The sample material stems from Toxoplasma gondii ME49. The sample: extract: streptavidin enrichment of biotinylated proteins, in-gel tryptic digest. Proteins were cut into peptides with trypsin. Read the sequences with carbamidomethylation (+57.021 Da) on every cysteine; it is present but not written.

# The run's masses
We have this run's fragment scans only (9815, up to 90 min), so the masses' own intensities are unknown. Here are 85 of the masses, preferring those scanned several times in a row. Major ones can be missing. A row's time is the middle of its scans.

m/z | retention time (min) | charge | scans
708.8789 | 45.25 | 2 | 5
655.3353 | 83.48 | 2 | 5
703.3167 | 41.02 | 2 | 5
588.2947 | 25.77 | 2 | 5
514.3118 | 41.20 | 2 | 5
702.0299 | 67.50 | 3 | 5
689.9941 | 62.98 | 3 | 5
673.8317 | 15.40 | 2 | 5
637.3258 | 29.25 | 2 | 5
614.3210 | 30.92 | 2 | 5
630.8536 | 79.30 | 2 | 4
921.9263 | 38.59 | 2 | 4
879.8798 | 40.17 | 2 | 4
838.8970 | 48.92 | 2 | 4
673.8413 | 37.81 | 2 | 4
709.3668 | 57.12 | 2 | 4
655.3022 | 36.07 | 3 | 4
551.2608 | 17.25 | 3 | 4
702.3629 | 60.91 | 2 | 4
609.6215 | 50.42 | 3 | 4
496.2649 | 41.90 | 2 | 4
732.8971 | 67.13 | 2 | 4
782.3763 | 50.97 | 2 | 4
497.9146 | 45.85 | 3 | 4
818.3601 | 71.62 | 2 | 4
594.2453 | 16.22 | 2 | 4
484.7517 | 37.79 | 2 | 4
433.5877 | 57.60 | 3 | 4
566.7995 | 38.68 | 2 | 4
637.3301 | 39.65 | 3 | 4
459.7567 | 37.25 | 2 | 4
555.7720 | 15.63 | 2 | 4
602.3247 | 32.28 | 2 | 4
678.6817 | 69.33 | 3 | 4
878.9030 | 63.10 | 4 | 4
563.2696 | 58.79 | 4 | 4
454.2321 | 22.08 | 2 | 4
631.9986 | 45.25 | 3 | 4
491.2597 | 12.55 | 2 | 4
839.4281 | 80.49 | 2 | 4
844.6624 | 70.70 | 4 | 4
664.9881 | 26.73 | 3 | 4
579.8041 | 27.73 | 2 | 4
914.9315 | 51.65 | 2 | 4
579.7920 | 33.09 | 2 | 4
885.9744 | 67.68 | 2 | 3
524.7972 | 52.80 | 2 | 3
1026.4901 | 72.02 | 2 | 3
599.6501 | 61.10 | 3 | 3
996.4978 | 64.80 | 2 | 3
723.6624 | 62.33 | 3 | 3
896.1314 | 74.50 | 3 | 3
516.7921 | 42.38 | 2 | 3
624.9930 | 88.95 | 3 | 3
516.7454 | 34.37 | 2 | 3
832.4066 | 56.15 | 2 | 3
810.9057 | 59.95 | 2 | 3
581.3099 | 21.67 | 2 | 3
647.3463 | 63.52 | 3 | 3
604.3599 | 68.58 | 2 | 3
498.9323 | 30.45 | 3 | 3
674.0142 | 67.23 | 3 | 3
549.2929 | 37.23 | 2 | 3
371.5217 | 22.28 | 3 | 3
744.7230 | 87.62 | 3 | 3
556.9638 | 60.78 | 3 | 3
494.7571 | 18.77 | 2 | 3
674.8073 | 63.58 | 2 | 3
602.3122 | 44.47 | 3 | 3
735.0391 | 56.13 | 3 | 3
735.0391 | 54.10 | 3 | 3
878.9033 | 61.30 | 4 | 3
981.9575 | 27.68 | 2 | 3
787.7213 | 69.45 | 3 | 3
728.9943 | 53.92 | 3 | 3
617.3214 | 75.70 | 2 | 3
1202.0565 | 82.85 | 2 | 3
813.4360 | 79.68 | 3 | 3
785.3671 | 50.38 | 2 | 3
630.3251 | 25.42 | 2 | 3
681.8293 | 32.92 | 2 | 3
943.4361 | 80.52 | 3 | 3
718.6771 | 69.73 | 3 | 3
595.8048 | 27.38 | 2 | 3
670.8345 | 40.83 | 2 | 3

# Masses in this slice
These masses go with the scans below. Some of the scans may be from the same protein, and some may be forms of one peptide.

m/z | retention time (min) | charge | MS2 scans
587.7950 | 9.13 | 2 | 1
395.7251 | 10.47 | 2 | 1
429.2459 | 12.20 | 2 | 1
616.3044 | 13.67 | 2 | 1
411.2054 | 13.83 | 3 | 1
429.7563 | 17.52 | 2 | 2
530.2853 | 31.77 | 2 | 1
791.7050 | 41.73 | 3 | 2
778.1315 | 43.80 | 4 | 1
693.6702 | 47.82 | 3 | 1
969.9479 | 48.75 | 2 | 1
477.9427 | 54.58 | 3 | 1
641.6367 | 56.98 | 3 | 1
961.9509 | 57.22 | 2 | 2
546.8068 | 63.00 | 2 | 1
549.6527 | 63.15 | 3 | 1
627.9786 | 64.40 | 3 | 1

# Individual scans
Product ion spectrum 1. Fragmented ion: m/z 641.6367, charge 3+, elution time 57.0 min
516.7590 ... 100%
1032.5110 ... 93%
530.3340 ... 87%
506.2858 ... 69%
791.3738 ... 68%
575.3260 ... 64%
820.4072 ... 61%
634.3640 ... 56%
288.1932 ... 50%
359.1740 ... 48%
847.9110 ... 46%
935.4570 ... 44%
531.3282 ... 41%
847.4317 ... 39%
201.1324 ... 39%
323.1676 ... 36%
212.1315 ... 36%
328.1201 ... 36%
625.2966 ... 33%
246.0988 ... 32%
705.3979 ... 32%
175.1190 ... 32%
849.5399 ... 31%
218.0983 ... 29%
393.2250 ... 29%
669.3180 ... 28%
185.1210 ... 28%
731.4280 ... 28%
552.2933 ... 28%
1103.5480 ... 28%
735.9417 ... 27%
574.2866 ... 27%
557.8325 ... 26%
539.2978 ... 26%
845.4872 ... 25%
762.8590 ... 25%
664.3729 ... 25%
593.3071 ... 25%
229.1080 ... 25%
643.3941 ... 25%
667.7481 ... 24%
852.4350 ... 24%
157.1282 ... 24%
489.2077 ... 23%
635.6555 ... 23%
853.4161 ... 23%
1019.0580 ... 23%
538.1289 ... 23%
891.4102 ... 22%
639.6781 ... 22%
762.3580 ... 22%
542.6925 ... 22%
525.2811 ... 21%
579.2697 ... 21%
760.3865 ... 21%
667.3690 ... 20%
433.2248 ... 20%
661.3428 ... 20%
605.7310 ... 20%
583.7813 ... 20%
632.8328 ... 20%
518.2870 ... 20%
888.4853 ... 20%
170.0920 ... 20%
What each peak is: 175.12 (y1 +R) | 393.23 (y3 +AF) | 634.36 (y5 +QL) | 705.40 (y6 +A) | 935.46 (y8 +DD) | 1032.51 (y9 +P) | 516.76 (y9^2+) | 1103.55 (y10 +A) | 359.17 (b3 +NML) | 218.10 (a2)
Ranked matches: {"NMLTGSTDAPDDAQLAFR": "90%"}
Protein: Zinc knuckle domain-containing protein (TGME49_244840, A0A125YMX5)

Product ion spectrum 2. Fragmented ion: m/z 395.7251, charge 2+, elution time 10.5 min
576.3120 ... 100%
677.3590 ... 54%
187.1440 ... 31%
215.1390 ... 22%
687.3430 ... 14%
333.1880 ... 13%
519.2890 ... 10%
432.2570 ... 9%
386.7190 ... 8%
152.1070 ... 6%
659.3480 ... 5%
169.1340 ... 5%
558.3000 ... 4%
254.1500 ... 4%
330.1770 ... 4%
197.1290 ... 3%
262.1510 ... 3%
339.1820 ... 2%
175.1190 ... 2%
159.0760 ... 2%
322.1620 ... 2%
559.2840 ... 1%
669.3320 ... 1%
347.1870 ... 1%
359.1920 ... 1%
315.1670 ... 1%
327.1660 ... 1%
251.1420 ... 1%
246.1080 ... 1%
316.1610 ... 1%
What each peak is: 175.12 (y1 +R) | 262.15 (y2 +S) | 333.19 (y3 +A) | 432.26 (y4 +V) | 519.29 (y5 +S) | 576.31 (y6 +G) | 677.36 (y7 +T) | 339.18 (y7^2+) | 215.14 (b2 +LT) | 359.19 (b4 +GS) | 316.16 (y3-NH3) | 251.14 (y5-H2O^2+) | 558.30 (y6-H2O) | 559.28 (y6-NH3) | 659.35 (y7-H2O) | 330.18 (y7-H2O^2+) | 197.13 (b2-H2O) | 254.15 (b3-H2O) | 187.14 (a2) | 386.72 (parent-H2O^2+) | 159.08 (internal TG) | 246.11 (internal TGS) | 315.17 (internal GSVA)
Ranked matches: {"LTGSVASR": "99%"}
Protein: Zinc knuckle domain-containing protein (TGME49_244840, A0A125YMX5)

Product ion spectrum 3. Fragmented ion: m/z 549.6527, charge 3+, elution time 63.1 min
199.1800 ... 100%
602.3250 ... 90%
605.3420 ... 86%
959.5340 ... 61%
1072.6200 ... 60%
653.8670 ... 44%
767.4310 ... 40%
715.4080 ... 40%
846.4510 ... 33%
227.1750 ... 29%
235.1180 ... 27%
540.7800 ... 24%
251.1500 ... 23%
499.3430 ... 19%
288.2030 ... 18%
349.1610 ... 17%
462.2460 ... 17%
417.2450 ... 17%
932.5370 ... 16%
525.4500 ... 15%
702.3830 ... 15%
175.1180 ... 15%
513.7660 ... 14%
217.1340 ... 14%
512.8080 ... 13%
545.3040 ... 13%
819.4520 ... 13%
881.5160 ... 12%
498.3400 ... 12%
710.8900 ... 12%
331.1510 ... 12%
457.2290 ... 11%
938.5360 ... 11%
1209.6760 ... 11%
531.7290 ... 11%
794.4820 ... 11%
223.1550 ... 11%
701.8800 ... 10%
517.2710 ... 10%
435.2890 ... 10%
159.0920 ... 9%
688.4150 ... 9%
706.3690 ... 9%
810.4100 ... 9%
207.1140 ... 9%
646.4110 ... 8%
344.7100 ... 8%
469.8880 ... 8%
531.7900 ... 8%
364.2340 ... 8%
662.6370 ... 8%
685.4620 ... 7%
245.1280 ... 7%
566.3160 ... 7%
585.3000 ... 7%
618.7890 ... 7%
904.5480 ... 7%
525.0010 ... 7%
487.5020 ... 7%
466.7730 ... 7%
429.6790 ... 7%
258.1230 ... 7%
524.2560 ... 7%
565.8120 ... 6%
What each peak is: 175.12 (y1 +R) | 288.20 (y2 +L) | 417.25 (y3 +E) | 545.30 (y4 +Q) | 602.33 (y5 +G) | 715.41 (y6 +L) | 846.45 (y7 +M) | 959.53 (y8 +L) | 1072.62 (y9 +L) | 1209.68 (y10 +H) | 605.34 (y10^2+) | 653.87 (y11^2+ +P) | 710.89 (y12^2+ +N) | 767.43 (y13^2+ +I) | 227.18 (b2 +LI) | 688.42 (b6) | 344.71 (b6^2+) | 932.54 (b8 +LM) | 466.77 (b8^2+) | 585.30 (y5-NH3) | 701.88 (y12-H2O^2+) | 702.38 (y12-NH3^2+) | 199.18 (a2) | 904.55 (a8) | 223.16 (internal HL-CO) | 235.12 (internal PH) | 251.15 (internal HL) | 349.16 (internal NPH) | 364.23 (internal HLL) | 462.25 (internal INPH)
Ranked matches: {"LINPHLLMLGQELR": "99%"}
Protein: Proteasome regulatory subunit (TGME49_269840, A0A125YUB3)

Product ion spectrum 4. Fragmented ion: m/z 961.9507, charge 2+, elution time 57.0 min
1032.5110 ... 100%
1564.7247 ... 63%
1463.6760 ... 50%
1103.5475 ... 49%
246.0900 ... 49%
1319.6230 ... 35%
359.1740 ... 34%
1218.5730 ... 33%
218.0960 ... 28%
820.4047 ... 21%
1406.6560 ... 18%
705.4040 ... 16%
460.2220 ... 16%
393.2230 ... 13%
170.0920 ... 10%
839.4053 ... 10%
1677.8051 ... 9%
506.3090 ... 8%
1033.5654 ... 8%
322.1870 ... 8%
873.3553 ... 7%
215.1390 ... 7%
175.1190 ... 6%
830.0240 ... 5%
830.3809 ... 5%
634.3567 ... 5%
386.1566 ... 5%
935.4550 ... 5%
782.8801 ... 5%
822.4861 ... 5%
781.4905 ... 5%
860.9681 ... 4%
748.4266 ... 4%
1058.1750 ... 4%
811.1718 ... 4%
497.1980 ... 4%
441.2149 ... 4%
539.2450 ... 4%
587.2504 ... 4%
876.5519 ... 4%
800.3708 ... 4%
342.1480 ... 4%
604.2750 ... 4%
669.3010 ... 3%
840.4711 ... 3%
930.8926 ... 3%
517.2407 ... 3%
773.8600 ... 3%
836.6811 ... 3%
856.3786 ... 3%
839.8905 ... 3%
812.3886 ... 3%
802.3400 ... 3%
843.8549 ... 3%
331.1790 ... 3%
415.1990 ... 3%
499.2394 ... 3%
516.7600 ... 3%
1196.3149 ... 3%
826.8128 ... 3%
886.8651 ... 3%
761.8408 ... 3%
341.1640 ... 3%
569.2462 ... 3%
Same neutral mass as scan 1, at another charge and at about the same time. Shared peaks include that scan's b3, y1, y3, y6, y8, y9, y9^2+ and y10.
What each peak is: 175.12 (y1 +R) | 322.19 (y2 +F) | 393.22 (y3 +A) | 506.31 (y4 +L) | 705.40 (y6 +AQ) | 935.46 (y8 +DD) | 1032.51 (y9 +P) | 516.76 (y9^2+) | 1103.55 (y10 +A) | 1218.57 (y11 +D) | 1319.62 (y12 +T) | 1406.66 (y13 +S) | 1463.68 (y14 +G) | 1564.72 (y15 +T) | 1677.81 (y16 +L) | 839.41 (y16^2+) | 246.09 (b2 +NM) | 359.17 (b3 +L) | 460.22 (b4 +T) | 517.24 (b5 +G) | 604.28 (b6 +S) | 773.86 (y15-H2O^2+) | 341.16 (b3-H2O) | 342.15 (b3-NH3) | 587.25 (b6-NH3) | 802.34 (b8-H2O) | 218.10 (a2) | 331.18 (a3) | 215.14 (internal LT)
Ranked matches: {"NMLTGSTDAPDDAQLAFR": "99%"}
Protein: Zinc knuckle domain-containing protein (TGME49_244840, A0A125YMX5)

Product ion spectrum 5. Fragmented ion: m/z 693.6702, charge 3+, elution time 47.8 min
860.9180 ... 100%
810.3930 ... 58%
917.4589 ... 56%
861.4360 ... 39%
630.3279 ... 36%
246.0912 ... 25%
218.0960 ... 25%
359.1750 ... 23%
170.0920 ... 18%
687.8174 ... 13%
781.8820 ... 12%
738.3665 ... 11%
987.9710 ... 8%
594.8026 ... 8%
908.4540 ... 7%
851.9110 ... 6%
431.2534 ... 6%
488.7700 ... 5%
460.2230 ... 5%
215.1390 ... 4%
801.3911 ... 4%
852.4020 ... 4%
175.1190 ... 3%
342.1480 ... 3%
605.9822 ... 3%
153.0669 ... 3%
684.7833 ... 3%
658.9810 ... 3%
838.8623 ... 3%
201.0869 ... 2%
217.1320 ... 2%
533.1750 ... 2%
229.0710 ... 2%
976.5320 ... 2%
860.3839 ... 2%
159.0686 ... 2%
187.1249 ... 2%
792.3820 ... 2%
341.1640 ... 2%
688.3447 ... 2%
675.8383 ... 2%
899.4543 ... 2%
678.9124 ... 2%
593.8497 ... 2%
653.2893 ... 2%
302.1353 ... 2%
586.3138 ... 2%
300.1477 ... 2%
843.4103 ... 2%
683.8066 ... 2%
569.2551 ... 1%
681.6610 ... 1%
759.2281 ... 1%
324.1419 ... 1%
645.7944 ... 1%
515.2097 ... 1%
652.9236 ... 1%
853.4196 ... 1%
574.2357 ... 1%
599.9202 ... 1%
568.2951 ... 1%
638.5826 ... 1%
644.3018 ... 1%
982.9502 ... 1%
Against scan 4, the neutral mass is about 156.10 Da heavier. Shared peaks include that scan's b2, b3, b4 and y1. Shifted by that mass, divided by the ion's charge: that scan's y16^2+ to 917.46 (y17^2+ here).
What each peak is: 175.12 (y1 +R) | 431.25 (y7^2+) | 976.53 (y8 +D) | 488.77 (y8^2+) | 630.33 (y11^2+ +APD) | 738.37 (y13^2+ +TD) | 781.88 (y14^2+ +S) | 810.39 (y15^2+ +G) | 860.92 (y16^2+ +T) | 917.46 (y17^2+ +L) | 246.09 (b2 +NM) | 359.18 (b3 +L) | 460.22 (b4 +T) | 801.39 (y15-H2O^2+) | 851.91 (y16-H2O^2+) | 852.40 (y16-NH3^2+) | 908.45 (y17-H2O^2+) | 341.16 (b3-H2O) | 342.15 (b3-NH3) | 218.10 (a2) | 215.14 (internal LT)
Ranked matches: {"NMLTGSTDAPDDAQLAFRR": "99%"}
Protein: Zinc knuckle domain-containing protein (TGME49_244840, A0A125YMX5)

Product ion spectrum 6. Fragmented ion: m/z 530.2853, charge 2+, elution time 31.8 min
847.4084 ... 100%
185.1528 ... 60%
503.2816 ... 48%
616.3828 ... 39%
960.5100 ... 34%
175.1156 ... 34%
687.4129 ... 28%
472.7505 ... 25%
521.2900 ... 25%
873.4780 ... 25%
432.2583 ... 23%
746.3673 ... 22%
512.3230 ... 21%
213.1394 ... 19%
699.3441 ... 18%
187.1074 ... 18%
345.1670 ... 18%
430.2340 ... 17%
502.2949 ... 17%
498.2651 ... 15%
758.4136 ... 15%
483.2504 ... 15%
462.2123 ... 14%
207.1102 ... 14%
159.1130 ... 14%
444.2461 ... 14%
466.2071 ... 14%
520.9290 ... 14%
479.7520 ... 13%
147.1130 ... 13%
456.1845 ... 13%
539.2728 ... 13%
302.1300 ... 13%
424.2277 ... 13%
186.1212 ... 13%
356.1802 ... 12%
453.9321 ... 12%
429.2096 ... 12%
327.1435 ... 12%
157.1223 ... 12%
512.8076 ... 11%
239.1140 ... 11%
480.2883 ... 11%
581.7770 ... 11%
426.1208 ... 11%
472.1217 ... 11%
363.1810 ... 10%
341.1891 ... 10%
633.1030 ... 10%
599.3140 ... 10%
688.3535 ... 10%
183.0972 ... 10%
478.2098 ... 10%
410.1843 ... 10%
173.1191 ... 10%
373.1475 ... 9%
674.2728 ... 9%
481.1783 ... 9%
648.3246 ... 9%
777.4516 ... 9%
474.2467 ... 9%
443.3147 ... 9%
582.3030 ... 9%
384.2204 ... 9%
What each peak is: 147.11 (y1 +K) | 432.26 (y3 +RE) | 345.17 (y5^2+ +CP) | 873.48 (y7 +IA) | 960.51 (y8 +S) | 187.11 (b2 +VS) | 159.11 (a2)
Ranked matches: {"VSIACPREK": "65%", "VIGGELQGMR": "10%"}
More than one sequence is compatible with the scan.
Protein: Dolichyl-diphosphooligosaccharide--protein glycosyltransferase subunit 1 (TGME49_202572, S8GNS1), if the peptide is right

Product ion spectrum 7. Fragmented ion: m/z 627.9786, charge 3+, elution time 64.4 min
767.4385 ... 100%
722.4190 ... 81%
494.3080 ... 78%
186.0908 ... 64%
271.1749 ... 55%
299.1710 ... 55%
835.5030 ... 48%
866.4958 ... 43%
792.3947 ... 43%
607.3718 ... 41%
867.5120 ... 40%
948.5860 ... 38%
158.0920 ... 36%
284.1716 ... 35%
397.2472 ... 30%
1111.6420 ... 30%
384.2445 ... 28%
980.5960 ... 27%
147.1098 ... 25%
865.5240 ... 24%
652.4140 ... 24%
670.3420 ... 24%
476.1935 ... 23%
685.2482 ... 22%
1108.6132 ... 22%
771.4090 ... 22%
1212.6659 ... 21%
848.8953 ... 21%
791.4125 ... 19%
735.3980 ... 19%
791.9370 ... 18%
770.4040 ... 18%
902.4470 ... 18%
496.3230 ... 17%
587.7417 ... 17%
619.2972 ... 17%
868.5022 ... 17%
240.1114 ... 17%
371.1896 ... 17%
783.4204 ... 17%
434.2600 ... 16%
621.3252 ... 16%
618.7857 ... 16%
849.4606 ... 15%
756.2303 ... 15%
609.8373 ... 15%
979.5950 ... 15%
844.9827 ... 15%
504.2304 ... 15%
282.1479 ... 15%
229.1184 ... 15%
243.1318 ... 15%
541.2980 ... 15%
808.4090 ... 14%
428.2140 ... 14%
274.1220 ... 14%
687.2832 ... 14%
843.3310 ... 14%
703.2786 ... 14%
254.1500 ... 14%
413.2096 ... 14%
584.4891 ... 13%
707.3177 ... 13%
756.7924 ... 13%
What each peak is: 494.31 (y4) | 722.42 (y6 +DI) | 835.50 (y7 +L) | 948.59 (y8 +L) | 1108.61 (y9 +C) | 299.17 (b3 +NAL) | 282.15 (b3-NH3) | 158.09 (a2) | 271.17 (a3)
Ranked matches: {"NALCDEACLLDIPHLK": "99%"}
Protein: V-type proton ATPase subunit C (TGME49_315620, A0A125YL36)
Looks chimeric with: AGGLLEQTMLVNGVVLHK [z=3] - 284.17 (y2) | 496.32 (y4) | 541.30 (b6) | 652.41 (y6) | 770.40 (b8) | 865.52 (y8)

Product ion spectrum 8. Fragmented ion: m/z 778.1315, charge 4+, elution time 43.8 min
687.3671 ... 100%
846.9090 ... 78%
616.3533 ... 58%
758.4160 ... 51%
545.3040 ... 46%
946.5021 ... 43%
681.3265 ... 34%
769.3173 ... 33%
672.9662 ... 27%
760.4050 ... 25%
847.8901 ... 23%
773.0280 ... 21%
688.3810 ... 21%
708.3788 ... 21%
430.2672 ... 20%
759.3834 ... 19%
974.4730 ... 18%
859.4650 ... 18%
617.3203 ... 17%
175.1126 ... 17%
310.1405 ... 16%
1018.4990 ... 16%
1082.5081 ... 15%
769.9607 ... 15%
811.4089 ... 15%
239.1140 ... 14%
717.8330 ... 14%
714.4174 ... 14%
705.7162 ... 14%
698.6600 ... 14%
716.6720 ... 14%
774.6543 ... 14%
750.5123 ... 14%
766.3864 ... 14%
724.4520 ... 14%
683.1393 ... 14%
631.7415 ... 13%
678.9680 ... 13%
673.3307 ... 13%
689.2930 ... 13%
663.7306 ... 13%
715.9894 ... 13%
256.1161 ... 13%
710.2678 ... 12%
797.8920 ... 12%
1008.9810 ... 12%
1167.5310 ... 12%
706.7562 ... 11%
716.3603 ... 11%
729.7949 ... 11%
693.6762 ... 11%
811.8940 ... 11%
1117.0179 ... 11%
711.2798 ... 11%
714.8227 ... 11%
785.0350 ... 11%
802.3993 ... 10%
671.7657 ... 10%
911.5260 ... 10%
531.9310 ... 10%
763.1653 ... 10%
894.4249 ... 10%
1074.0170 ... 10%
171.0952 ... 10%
What each peak is: 545.30 (y5) | 758.42 (y8 +AAA) | 859.47 (y9 +T) | 946.50 (y10 +S) | 239.11 (b2 +TH) | 681.33 (b12^2+) | 846.91 (b15^2+ +PYA) | 974.47 (b18^2+ +PTG) | 1082.51 (b20^2+ +SE) | 1008.98 (b19-H2O^2+) | 1117.02 (b21-H2O^2+)
Ranked matches: {"THAIWKDTVGHDPYAPTGSESTAAADAALR": "90%"}
Protein: Zinc knuckle domain-containing protein (TGME49_244840, A0A125YMX5)

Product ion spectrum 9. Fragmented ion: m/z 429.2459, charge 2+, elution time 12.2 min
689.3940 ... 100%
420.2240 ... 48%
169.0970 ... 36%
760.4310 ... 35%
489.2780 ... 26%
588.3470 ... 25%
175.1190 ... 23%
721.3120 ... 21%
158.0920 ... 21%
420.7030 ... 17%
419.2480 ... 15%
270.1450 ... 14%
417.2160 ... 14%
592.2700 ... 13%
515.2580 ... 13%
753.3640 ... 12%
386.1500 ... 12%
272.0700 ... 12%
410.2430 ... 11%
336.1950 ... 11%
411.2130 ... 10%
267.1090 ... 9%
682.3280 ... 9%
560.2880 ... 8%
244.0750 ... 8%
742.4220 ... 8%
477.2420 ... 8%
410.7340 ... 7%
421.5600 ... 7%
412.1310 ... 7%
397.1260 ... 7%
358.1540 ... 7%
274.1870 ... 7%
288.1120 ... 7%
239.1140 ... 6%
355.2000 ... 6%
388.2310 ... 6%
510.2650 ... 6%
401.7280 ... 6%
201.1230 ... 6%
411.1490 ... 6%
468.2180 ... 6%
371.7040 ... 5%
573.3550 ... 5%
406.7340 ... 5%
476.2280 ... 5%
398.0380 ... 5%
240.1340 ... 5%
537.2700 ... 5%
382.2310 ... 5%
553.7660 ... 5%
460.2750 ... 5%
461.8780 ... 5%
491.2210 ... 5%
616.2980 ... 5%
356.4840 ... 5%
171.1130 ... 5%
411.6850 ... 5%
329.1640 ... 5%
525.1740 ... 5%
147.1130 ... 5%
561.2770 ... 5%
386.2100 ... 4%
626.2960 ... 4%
What each peak is: 175.12 (y1 +R) | 274.19 (y2 +V) | 388.23 (y3 +N) | 489.28 (y4 +T) | 588.35 (y5 +V) | 689.39 (y6 +T) | 760.43 (y7 +A) | 169.10 (b2 +PA) | 270.15 (b3 +T) | 158.09 (y1-NH3) | 336.20 (y6-H2O^2+) | 742.42 (y7-H2O) | 201.12 (internal TV)
Ranked matches: {"PATVTNVR": "99%"}
Protein: Zinc knuckle domain-containing protein (TGME49_244840, A0A125YMX5)

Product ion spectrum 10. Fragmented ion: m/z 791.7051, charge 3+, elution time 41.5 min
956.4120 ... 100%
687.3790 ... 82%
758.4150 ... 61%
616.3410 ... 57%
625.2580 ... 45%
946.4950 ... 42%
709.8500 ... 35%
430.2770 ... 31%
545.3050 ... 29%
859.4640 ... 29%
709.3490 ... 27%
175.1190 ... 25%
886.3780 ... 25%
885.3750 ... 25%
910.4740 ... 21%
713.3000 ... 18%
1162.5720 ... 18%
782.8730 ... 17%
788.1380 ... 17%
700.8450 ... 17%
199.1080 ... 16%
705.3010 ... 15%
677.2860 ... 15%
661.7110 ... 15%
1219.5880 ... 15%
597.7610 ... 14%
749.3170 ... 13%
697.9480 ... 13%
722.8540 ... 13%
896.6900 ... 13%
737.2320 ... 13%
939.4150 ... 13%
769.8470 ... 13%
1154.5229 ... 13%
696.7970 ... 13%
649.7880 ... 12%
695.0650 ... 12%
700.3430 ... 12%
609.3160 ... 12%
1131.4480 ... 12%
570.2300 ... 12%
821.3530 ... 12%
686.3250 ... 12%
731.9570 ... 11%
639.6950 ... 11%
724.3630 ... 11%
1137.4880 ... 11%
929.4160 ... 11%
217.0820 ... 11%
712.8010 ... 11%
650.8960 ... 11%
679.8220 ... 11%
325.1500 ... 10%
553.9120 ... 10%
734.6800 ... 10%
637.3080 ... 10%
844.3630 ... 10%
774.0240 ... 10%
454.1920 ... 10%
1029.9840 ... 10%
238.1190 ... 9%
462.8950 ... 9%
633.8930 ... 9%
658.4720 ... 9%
Relative to scan 8, this peptide measures about 736.40 Da lighter. Shared peaks include that scan's y5, y8, y9 and y10.
What each peak is: 175.12 (y1 +R) | 430.28 (y4 +AAL) | 545.31 (y5 +D) | 616.34 (y6 +A) | 687.38 (y7 +A) | 758.42 (y8 +A) | 859.46 (y9 +T) | 946.50 (y10 +S) | 1162.57 (y12 +SE) | 1219.59 (y13 +G) | 709.35 (y15^2+ +PT) | 217.08 (b2 +DT) | 625.26 (b6) | 885.38 (b8 +PY) | 956.41 (b9 +A) | 649.79 (b13^2+) | 700.34 (y15-H2O^2+) | 705.30 (b14-H2O^2+) | 199.11 (internal PT) | 700.85 (y15-H2O^2+ 13C) | 709.85 (y15^2+ 13C) | 886.38 (b8 13C)
Ranked matches: {"DTVGHDPYAPTGSESTAAADAALR": "99%"}
Protein: Zinc knuckle domain-containing protein (TGME49_244840, A0A125YMX5)

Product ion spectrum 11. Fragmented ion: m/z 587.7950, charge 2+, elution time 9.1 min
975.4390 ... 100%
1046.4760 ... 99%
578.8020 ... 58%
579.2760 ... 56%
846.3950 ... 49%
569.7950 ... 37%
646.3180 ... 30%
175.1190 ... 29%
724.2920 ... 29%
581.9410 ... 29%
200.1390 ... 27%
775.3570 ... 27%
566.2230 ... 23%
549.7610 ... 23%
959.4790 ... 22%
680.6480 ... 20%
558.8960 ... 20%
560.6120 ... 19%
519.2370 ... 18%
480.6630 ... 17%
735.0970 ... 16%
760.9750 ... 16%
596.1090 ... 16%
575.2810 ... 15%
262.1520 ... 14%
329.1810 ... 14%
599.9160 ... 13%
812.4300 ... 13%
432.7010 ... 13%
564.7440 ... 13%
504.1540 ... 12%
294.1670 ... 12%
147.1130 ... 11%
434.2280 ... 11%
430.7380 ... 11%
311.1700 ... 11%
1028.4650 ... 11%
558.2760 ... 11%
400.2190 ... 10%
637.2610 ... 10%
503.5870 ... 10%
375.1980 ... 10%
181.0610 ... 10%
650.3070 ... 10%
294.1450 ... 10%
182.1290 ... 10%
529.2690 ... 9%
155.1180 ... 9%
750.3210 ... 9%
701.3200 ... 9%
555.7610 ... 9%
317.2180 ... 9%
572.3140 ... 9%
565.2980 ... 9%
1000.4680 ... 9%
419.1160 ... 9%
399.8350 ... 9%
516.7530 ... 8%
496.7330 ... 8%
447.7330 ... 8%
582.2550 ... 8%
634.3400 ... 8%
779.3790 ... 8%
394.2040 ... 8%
What each peak is: 175.12 (y1 +R) | 375.20 (y3 +AE) | 575.28 (y5 +AE) | 646.32 (y6 +A) | 775.36 (y7 +E) | 846.40 (y8 +A) | 975.44 (y9 +E) | 1046.48 (y10 +A) | 200.14 (b2 +KA) | 329.18 (b3 +E) | 400.22 (b4 +A) | 529.27 (b5 +E) | 1000.47 (b10) | 1028.47 (y10-H2O) | 182.13 (b2-H2O) | 311.17 (b3-H2O) | 579.28 (parent-NH3^2+)
Ranked matches: {"KAEAEAAEAER": "90%", "KAEDQENKGR": "5%"}
More than one sequence is compatible with the scan.

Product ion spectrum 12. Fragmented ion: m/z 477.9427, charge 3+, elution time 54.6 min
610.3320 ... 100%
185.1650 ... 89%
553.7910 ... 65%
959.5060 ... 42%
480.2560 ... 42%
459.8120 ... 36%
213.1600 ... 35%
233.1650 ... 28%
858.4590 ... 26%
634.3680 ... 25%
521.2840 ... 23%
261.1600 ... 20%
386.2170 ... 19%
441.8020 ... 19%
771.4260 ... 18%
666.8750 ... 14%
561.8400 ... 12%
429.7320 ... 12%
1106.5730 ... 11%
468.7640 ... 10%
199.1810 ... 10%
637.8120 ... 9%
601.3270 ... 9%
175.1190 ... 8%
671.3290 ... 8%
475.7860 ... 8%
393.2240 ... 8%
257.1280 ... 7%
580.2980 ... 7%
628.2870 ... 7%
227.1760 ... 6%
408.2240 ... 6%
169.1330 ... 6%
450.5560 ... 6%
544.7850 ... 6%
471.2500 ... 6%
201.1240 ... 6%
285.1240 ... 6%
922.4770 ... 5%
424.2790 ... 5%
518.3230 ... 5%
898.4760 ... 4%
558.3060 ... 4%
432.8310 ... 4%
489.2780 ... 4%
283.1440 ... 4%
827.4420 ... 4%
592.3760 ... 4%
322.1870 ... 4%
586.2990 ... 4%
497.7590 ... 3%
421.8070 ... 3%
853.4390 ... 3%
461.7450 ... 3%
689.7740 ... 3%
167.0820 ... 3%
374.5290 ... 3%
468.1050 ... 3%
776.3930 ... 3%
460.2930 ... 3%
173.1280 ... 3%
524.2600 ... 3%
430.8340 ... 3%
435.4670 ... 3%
What each peak is: 175.12 (y1 +R) | 322.19 (y2 +F) | 393.22 (y3 +A) | 521.28 (y4 +Q) | 634.37 (y5 +L) | 771.43 (y6 +H) | 386.22 (y6^2+) | 858.46 (y7 +S) | 429.73 (y7^2+) | 959.51 (y8 +T) | 480.26 (y8^2+) | 1106.57 (y9 +F) | 553.79 (y9^2+) | 610.33 (y10^2+ +L) | 666.88 (y11^2+ +I) | 213.16 (b2 +VI) | 471.25 (y8-H2O^2+) | 544.79 (y9-H2O^2+) | 601.33 (y10-H2O^2+) | 185.17 (a2) | 199.18 (internal IL-CO) | 227.18 (internal IL) | 233.17 (internal LF-CO) | 261.16 (internal LF)
Ranked matches: {"VILFTSHLQAFR": "99%"}
Protein: V-type proton ATPase subunit C (TGME49_315620, A0A125YL36)

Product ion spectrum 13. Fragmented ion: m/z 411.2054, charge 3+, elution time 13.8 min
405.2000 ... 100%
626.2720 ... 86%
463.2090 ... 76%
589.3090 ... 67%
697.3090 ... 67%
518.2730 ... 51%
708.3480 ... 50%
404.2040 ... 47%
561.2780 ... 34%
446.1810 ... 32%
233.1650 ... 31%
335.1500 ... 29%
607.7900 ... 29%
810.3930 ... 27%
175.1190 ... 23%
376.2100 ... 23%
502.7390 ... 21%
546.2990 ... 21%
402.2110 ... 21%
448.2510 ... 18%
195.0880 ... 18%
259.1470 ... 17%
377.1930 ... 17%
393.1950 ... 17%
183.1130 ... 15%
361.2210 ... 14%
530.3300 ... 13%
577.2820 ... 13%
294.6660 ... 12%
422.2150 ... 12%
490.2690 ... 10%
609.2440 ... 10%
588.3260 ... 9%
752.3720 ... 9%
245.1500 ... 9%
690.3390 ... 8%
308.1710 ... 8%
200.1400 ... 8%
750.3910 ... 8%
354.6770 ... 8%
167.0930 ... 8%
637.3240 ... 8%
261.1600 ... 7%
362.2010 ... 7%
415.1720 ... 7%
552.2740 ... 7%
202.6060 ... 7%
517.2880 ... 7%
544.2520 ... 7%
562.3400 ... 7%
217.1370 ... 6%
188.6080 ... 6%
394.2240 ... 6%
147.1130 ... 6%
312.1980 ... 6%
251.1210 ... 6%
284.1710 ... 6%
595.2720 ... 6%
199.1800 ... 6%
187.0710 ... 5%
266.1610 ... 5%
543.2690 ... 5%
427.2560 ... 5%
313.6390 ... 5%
What each peak is: 175.12 (y1 +R) | 335.15 (y2 +C) | 463.21 (y3 +Q) | 626.27 (y4 +Y) | 313.64 (y4^2+) | 697.31 (y5 +A) | 810.39 (y6 +L) | 502.74 (y8^2+ +GH) | 552.27 (y9^2+ +V) | 422.22 (b4) | 446.18 (y3-NH3) | 609.24 (y4-NH3) | 404.20 (b4-H2O) | 202.61 (b4-H2O^2+) | 517.29 (b5-H2O) | 518.27 (b5-NH3) | 259.15 (b5-H2O^2+) | 588.33 (b6-H2O) | 589.31 (b6-NH3) | 294.67 (b6-H2O^2+) | 752.37 (b7-NH3) | 200.14 (a2) | 405.20 (parent-H2O^3+) | 167.09 (internal GH-CO) | 195.09 (internal GH) | 308.17 (internal GHL)
Ranked matches: {"QVGHLAYQCR": "99%"}
Protein: Zinc knuckle domain-containing protein (TGME49_244840, A0A125YMX5)

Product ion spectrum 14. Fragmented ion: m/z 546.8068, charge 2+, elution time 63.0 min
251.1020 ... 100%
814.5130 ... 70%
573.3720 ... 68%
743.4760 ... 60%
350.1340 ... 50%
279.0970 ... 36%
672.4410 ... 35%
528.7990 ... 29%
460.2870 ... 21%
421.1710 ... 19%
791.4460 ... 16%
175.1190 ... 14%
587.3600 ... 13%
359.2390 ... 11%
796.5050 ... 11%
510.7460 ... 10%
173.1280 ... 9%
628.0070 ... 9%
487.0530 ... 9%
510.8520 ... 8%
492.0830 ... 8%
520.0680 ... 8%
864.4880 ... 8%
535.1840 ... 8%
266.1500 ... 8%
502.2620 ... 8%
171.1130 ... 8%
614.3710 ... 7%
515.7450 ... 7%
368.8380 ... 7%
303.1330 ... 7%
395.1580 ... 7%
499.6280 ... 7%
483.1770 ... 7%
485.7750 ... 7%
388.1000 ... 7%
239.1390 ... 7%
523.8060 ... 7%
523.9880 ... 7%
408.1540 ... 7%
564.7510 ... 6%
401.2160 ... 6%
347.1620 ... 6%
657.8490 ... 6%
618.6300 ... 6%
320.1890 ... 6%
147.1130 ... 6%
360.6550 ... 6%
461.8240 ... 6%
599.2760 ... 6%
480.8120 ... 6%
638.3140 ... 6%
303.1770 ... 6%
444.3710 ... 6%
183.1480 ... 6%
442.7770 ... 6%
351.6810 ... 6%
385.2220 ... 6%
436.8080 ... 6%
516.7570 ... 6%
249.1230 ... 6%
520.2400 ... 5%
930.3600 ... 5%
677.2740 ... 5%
What each peak is: 175.12 (y1 +R) | 359.24 (y3 +AL) | 460.29 (y4 +T) | 573.37 (y5 +L) | 672.44 (y6 +V) | 743.48 (y7 +A) | 814.51 (y8 +A) | 279.10 (b2 +DY) | 350.13 (b3 +A) | 421.17 (b4 +A) | 520.24 (b5 +V) | 796.51 (y8-H2O) | 251.10 (a2) | 171.11 (internal AV)
Ranked matches: {"DYAAVLTALR": "99%"}
Protein: Uncharacterized protein (TGME49_229790, S8F059)

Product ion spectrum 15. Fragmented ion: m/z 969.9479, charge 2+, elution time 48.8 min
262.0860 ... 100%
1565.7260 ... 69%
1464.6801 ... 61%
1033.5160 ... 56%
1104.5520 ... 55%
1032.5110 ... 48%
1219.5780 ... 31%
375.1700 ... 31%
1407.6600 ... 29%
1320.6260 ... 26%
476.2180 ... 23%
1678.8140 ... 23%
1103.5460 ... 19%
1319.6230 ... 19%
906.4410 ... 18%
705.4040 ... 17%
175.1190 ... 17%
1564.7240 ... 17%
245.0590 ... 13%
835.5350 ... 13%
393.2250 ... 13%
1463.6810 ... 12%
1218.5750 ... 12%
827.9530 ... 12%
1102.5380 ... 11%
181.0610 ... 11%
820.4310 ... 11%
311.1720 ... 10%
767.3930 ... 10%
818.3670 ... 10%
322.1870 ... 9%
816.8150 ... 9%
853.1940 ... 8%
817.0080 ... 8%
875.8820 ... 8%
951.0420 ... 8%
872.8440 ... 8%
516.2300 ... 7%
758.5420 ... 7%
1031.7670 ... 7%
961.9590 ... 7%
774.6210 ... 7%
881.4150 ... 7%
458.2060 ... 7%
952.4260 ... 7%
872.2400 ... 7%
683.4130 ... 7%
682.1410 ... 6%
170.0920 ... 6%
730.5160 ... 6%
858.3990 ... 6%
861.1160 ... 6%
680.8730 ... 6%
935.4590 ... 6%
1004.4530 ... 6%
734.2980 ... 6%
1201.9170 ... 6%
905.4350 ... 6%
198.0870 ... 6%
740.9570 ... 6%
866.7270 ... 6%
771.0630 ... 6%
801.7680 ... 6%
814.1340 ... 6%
Against scan 1, the neutral mass is about 15.99 Da heavier. Recurring here: scan 1's y1, y3, y6, y8, y9 and y10. Moved by the same mass: scan 1's b3 to 375.17.
What each peak is: 175.12 (y1 +R) | 322.19 (y2 +F) | 393.23 (y3 +A) | 705.40 (y6 +AQL) | 820.43 (y7 +D) | 935.46 (y8 +D) | 1032.51 (y9 +P) | 1103.55 (y10 +A) | 1218.58 (y11 +D) | 1319.62 (y12 +T) | 1463.68 (y14 +GS) | 1564.72 (y15 +T) | 262.09 (b2 +NM(+15.99)) | 375.17 (b3 +L) | 476.22 (b4 +T) | 198.09 (b2-CH4SO) | 245.06 (b2-NH3) | 311.17 (b3-CH4SO) | 458.21 (b4-H2O) | 1033.52 (y9 13C) | 1320.63 (y12 13C)
Ranked matches: {"NM(+15.99)LTGSTDAPDDAQLAFR": "99%"}
Protein: Zinc knuckle domain-containing protein (TGME49_244840, A0A125YMX5)

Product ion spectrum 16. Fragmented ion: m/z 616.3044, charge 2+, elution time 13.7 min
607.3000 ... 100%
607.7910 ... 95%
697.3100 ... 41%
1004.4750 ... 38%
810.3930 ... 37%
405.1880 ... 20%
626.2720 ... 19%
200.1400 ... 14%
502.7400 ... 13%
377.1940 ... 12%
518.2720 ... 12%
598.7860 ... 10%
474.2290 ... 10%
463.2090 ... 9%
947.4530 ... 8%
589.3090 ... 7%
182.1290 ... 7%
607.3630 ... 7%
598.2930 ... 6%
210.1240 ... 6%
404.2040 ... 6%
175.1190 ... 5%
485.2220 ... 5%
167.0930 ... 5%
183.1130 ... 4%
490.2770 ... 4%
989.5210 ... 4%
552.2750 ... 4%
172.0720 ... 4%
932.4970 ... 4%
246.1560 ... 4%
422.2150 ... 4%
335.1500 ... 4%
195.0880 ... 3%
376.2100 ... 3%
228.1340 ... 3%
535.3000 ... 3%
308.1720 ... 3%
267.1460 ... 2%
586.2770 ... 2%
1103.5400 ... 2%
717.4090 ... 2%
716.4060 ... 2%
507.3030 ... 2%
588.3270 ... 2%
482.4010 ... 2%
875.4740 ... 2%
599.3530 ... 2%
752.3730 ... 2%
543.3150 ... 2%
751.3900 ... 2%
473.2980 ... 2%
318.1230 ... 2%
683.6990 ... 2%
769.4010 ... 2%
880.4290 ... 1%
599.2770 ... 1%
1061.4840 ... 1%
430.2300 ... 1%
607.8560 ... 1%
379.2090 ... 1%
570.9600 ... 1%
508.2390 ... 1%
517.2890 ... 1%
The same neutral mass as scan 13, at another charge and at about the same time. Shared peaks include scan 13's y1, y2, y3, y4, y5, y6, y8^2+ and y9^2+.
What each peak is: 175.12 (y1 +R) | 335.15 (y2 +C) | 463.21 (y3 +Q) | 626.27 (y4 +Y) | 697.31 (y5 +A) | 810.39 (y6 +L) | 947.45 (y7 +H) | 474.23 (y7^2+) | 1004.48 (y8 +G) | 502.74 (y8^2+) | 1103.54 (y9 +V) | 552.28 (y9^2+) | 228.13 (b2 +QV) | 422.22 (b4 +GH) | 535.30 (b5 +L) | 769.40 (b7 +AY) | 318.12 (y2-NH3) | 210.12 (b2-H2O) | 267.15 (b3-H2O) | 404.20 (b4-H2O) | 405.19 (b4-NH3) | 517.29 (b5-H2O) | 518.27 (b5-NH3) | 588.33 (b6-H2O) | 589.31 (b6-NH3) | 751.39 (b7-H2O) | 752.37 (b7-NH3) | 880.43 (b8-NH3) | 200.14 (a2) | 507.30 (a5) | 607.30 (parent-H2O^2+) | 607.79 (parent-NH3^2+) | 167.09 (internal GH-CO) | 195.09 (internal GH) | 308.17 (internal GHL) | 379.21 (internal GHLA)
Ranked matches: {"QVGHLAYQCR": "99%"}
Protein: Zinc knuckle domain-containing protein (TGME49_244840, A0A125YMX5)

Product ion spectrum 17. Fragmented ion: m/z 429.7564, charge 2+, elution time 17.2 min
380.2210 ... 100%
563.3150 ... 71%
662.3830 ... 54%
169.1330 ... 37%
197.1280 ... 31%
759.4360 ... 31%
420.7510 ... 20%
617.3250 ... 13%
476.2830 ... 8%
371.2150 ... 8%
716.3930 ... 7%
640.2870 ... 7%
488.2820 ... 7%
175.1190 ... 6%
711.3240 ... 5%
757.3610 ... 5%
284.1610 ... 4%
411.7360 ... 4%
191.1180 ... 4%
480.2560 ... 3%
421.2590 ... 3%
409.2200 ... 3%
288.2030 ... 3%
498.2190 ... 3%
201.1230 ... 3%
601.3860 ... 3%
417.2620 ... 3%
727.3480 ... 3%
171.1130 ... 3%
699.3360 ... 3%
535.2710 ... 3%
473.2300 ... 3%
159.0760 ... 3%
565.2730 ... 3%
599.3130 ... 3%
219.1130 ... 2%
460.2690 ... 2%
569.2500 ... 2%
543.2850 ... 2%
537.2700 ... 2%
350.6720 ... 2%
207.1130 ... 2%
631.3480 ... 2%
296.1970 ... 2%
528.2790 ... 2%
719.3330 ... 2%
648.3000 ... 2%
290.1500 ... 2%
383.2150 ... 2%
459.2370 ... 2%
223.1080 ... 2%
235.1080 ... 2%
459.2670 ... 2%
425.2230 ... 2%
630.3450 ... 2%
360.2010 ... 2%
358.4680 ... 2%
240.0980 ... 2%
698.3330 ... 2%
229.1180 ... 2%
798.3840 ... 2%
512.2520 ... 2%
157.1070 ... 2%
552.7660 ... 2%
What each peak is: 175.12 (y1 +R) | 288.20 (y2 +L) | 476.28 (y4 +ST) | 563.32 (y5 +S) | 662.38 (y6 +V) | 759.44 (y7 +P) | 380.22 (y7^2+) | 197.13 (b2 +VP) | 296.20 (b3 +V) | 157.11 (y1-H2O) | 371.22 (y7-H2O^2+) | 169.13 (a2) | 420.75 (parent-H2O^2+) | 284.16 (internal PVS)
Ranked matches: {"VPVSSTLR": "99%"}
Protein: Zinc knuckle domain-containing protein (TGME49_244840, A0A125YMX5)

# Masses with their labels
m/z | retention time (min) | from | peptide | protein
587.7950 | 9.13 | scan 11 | KAEAEAAEAER | -
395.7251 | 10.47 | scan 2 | LTGSVASR | Zinc knuckle domain-containing protein (A0A125YMX5)
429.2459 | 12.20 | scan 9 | PATVTNVR | Zinc knuckle domain-containing protein (A0A125YMX5)
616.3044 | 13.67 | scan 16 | QVGHLAYQCR | Zinc knuckle domain-containing protein (A0A125YMX5)
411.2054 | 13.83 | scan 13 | QVGHLAYQCR | Zinc knuckle domain-containing protein (A0A125YMX5)
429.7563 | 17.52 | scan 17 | VPVSSTLR | Zinc knuckle domain-containing protein (A0A125YMX5)
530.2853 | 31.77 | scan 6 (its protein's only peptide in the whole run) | VSIACPREK (uncertain) | Dolichyl-diphosphooligosaccharide--protein glycosyltransferase subunit 1 (S8GNS1), if the peptide is right (rests on one peptide)
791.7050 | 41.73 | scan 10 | DTVGHDPYAPTGSESTAAADAALR | Zinc knuckle domain-containing protein (A0A125YMX5)
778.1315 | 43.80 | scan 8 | THAIWKDTVGHDPYAPTGSESTAAADAALR | Zinc knuckle domain-containing protein (A0A125YMX5)
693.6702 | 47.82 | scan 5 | NMLTGSTDAPDDAQLAFRR | Zinc knuckle domain-containing protein (A0A125YMX5)
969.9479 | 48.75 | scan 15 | NM(+15.99)LTGSTDAPDDAQLAFR | Zinc knuckle domain-containing protein (A0A125YMX5)
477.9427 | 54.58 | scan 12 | VILFTSHLQAFR | V-type proton ATPase subunit C (A0A125YL36)
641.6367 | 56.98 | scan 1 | NMLTGSTDAPDDAQLAFR | Zinc knuckle domain-containing protein (A0A125YMX5)
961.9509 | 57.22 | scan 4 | NMLTGSTDAPDDAQLAFR | Zinc knuckle domain-containing protein (A0A125YMX5)
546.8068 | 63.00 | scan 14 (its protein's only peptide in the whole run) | DYAAVLTALR | Uncharacterized protein (S8F059) (rests on one peptide)
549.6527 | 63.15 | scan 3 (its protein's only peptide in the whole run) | LINPHLLMLGQELR | Proteasome regulatory subunit (A0A125YUB3) (rests on one peptide)
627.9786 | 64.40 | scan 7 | NALCDEACLLDIPHLK | V-type proton ATPase subunit C (A0A125YL36)

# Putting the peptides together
- Scans 1, 2, 4, 5, 8, 9, 10, 13, 15, 16 and 17: 8 peptides of Zinc knuckle domain-containing protein (TGME49_244840, A0A125YMX5). These scans cover residues 2-9, 16-53, 65-72 and 82-110 of its 219 residues.
- Scans 7 and 12: 2 peptides of V-type proton ATPase subunit C (TGME49_315620, A0A125YL36). These scans cover residues 43-58 and 249-260 of its 404 residues.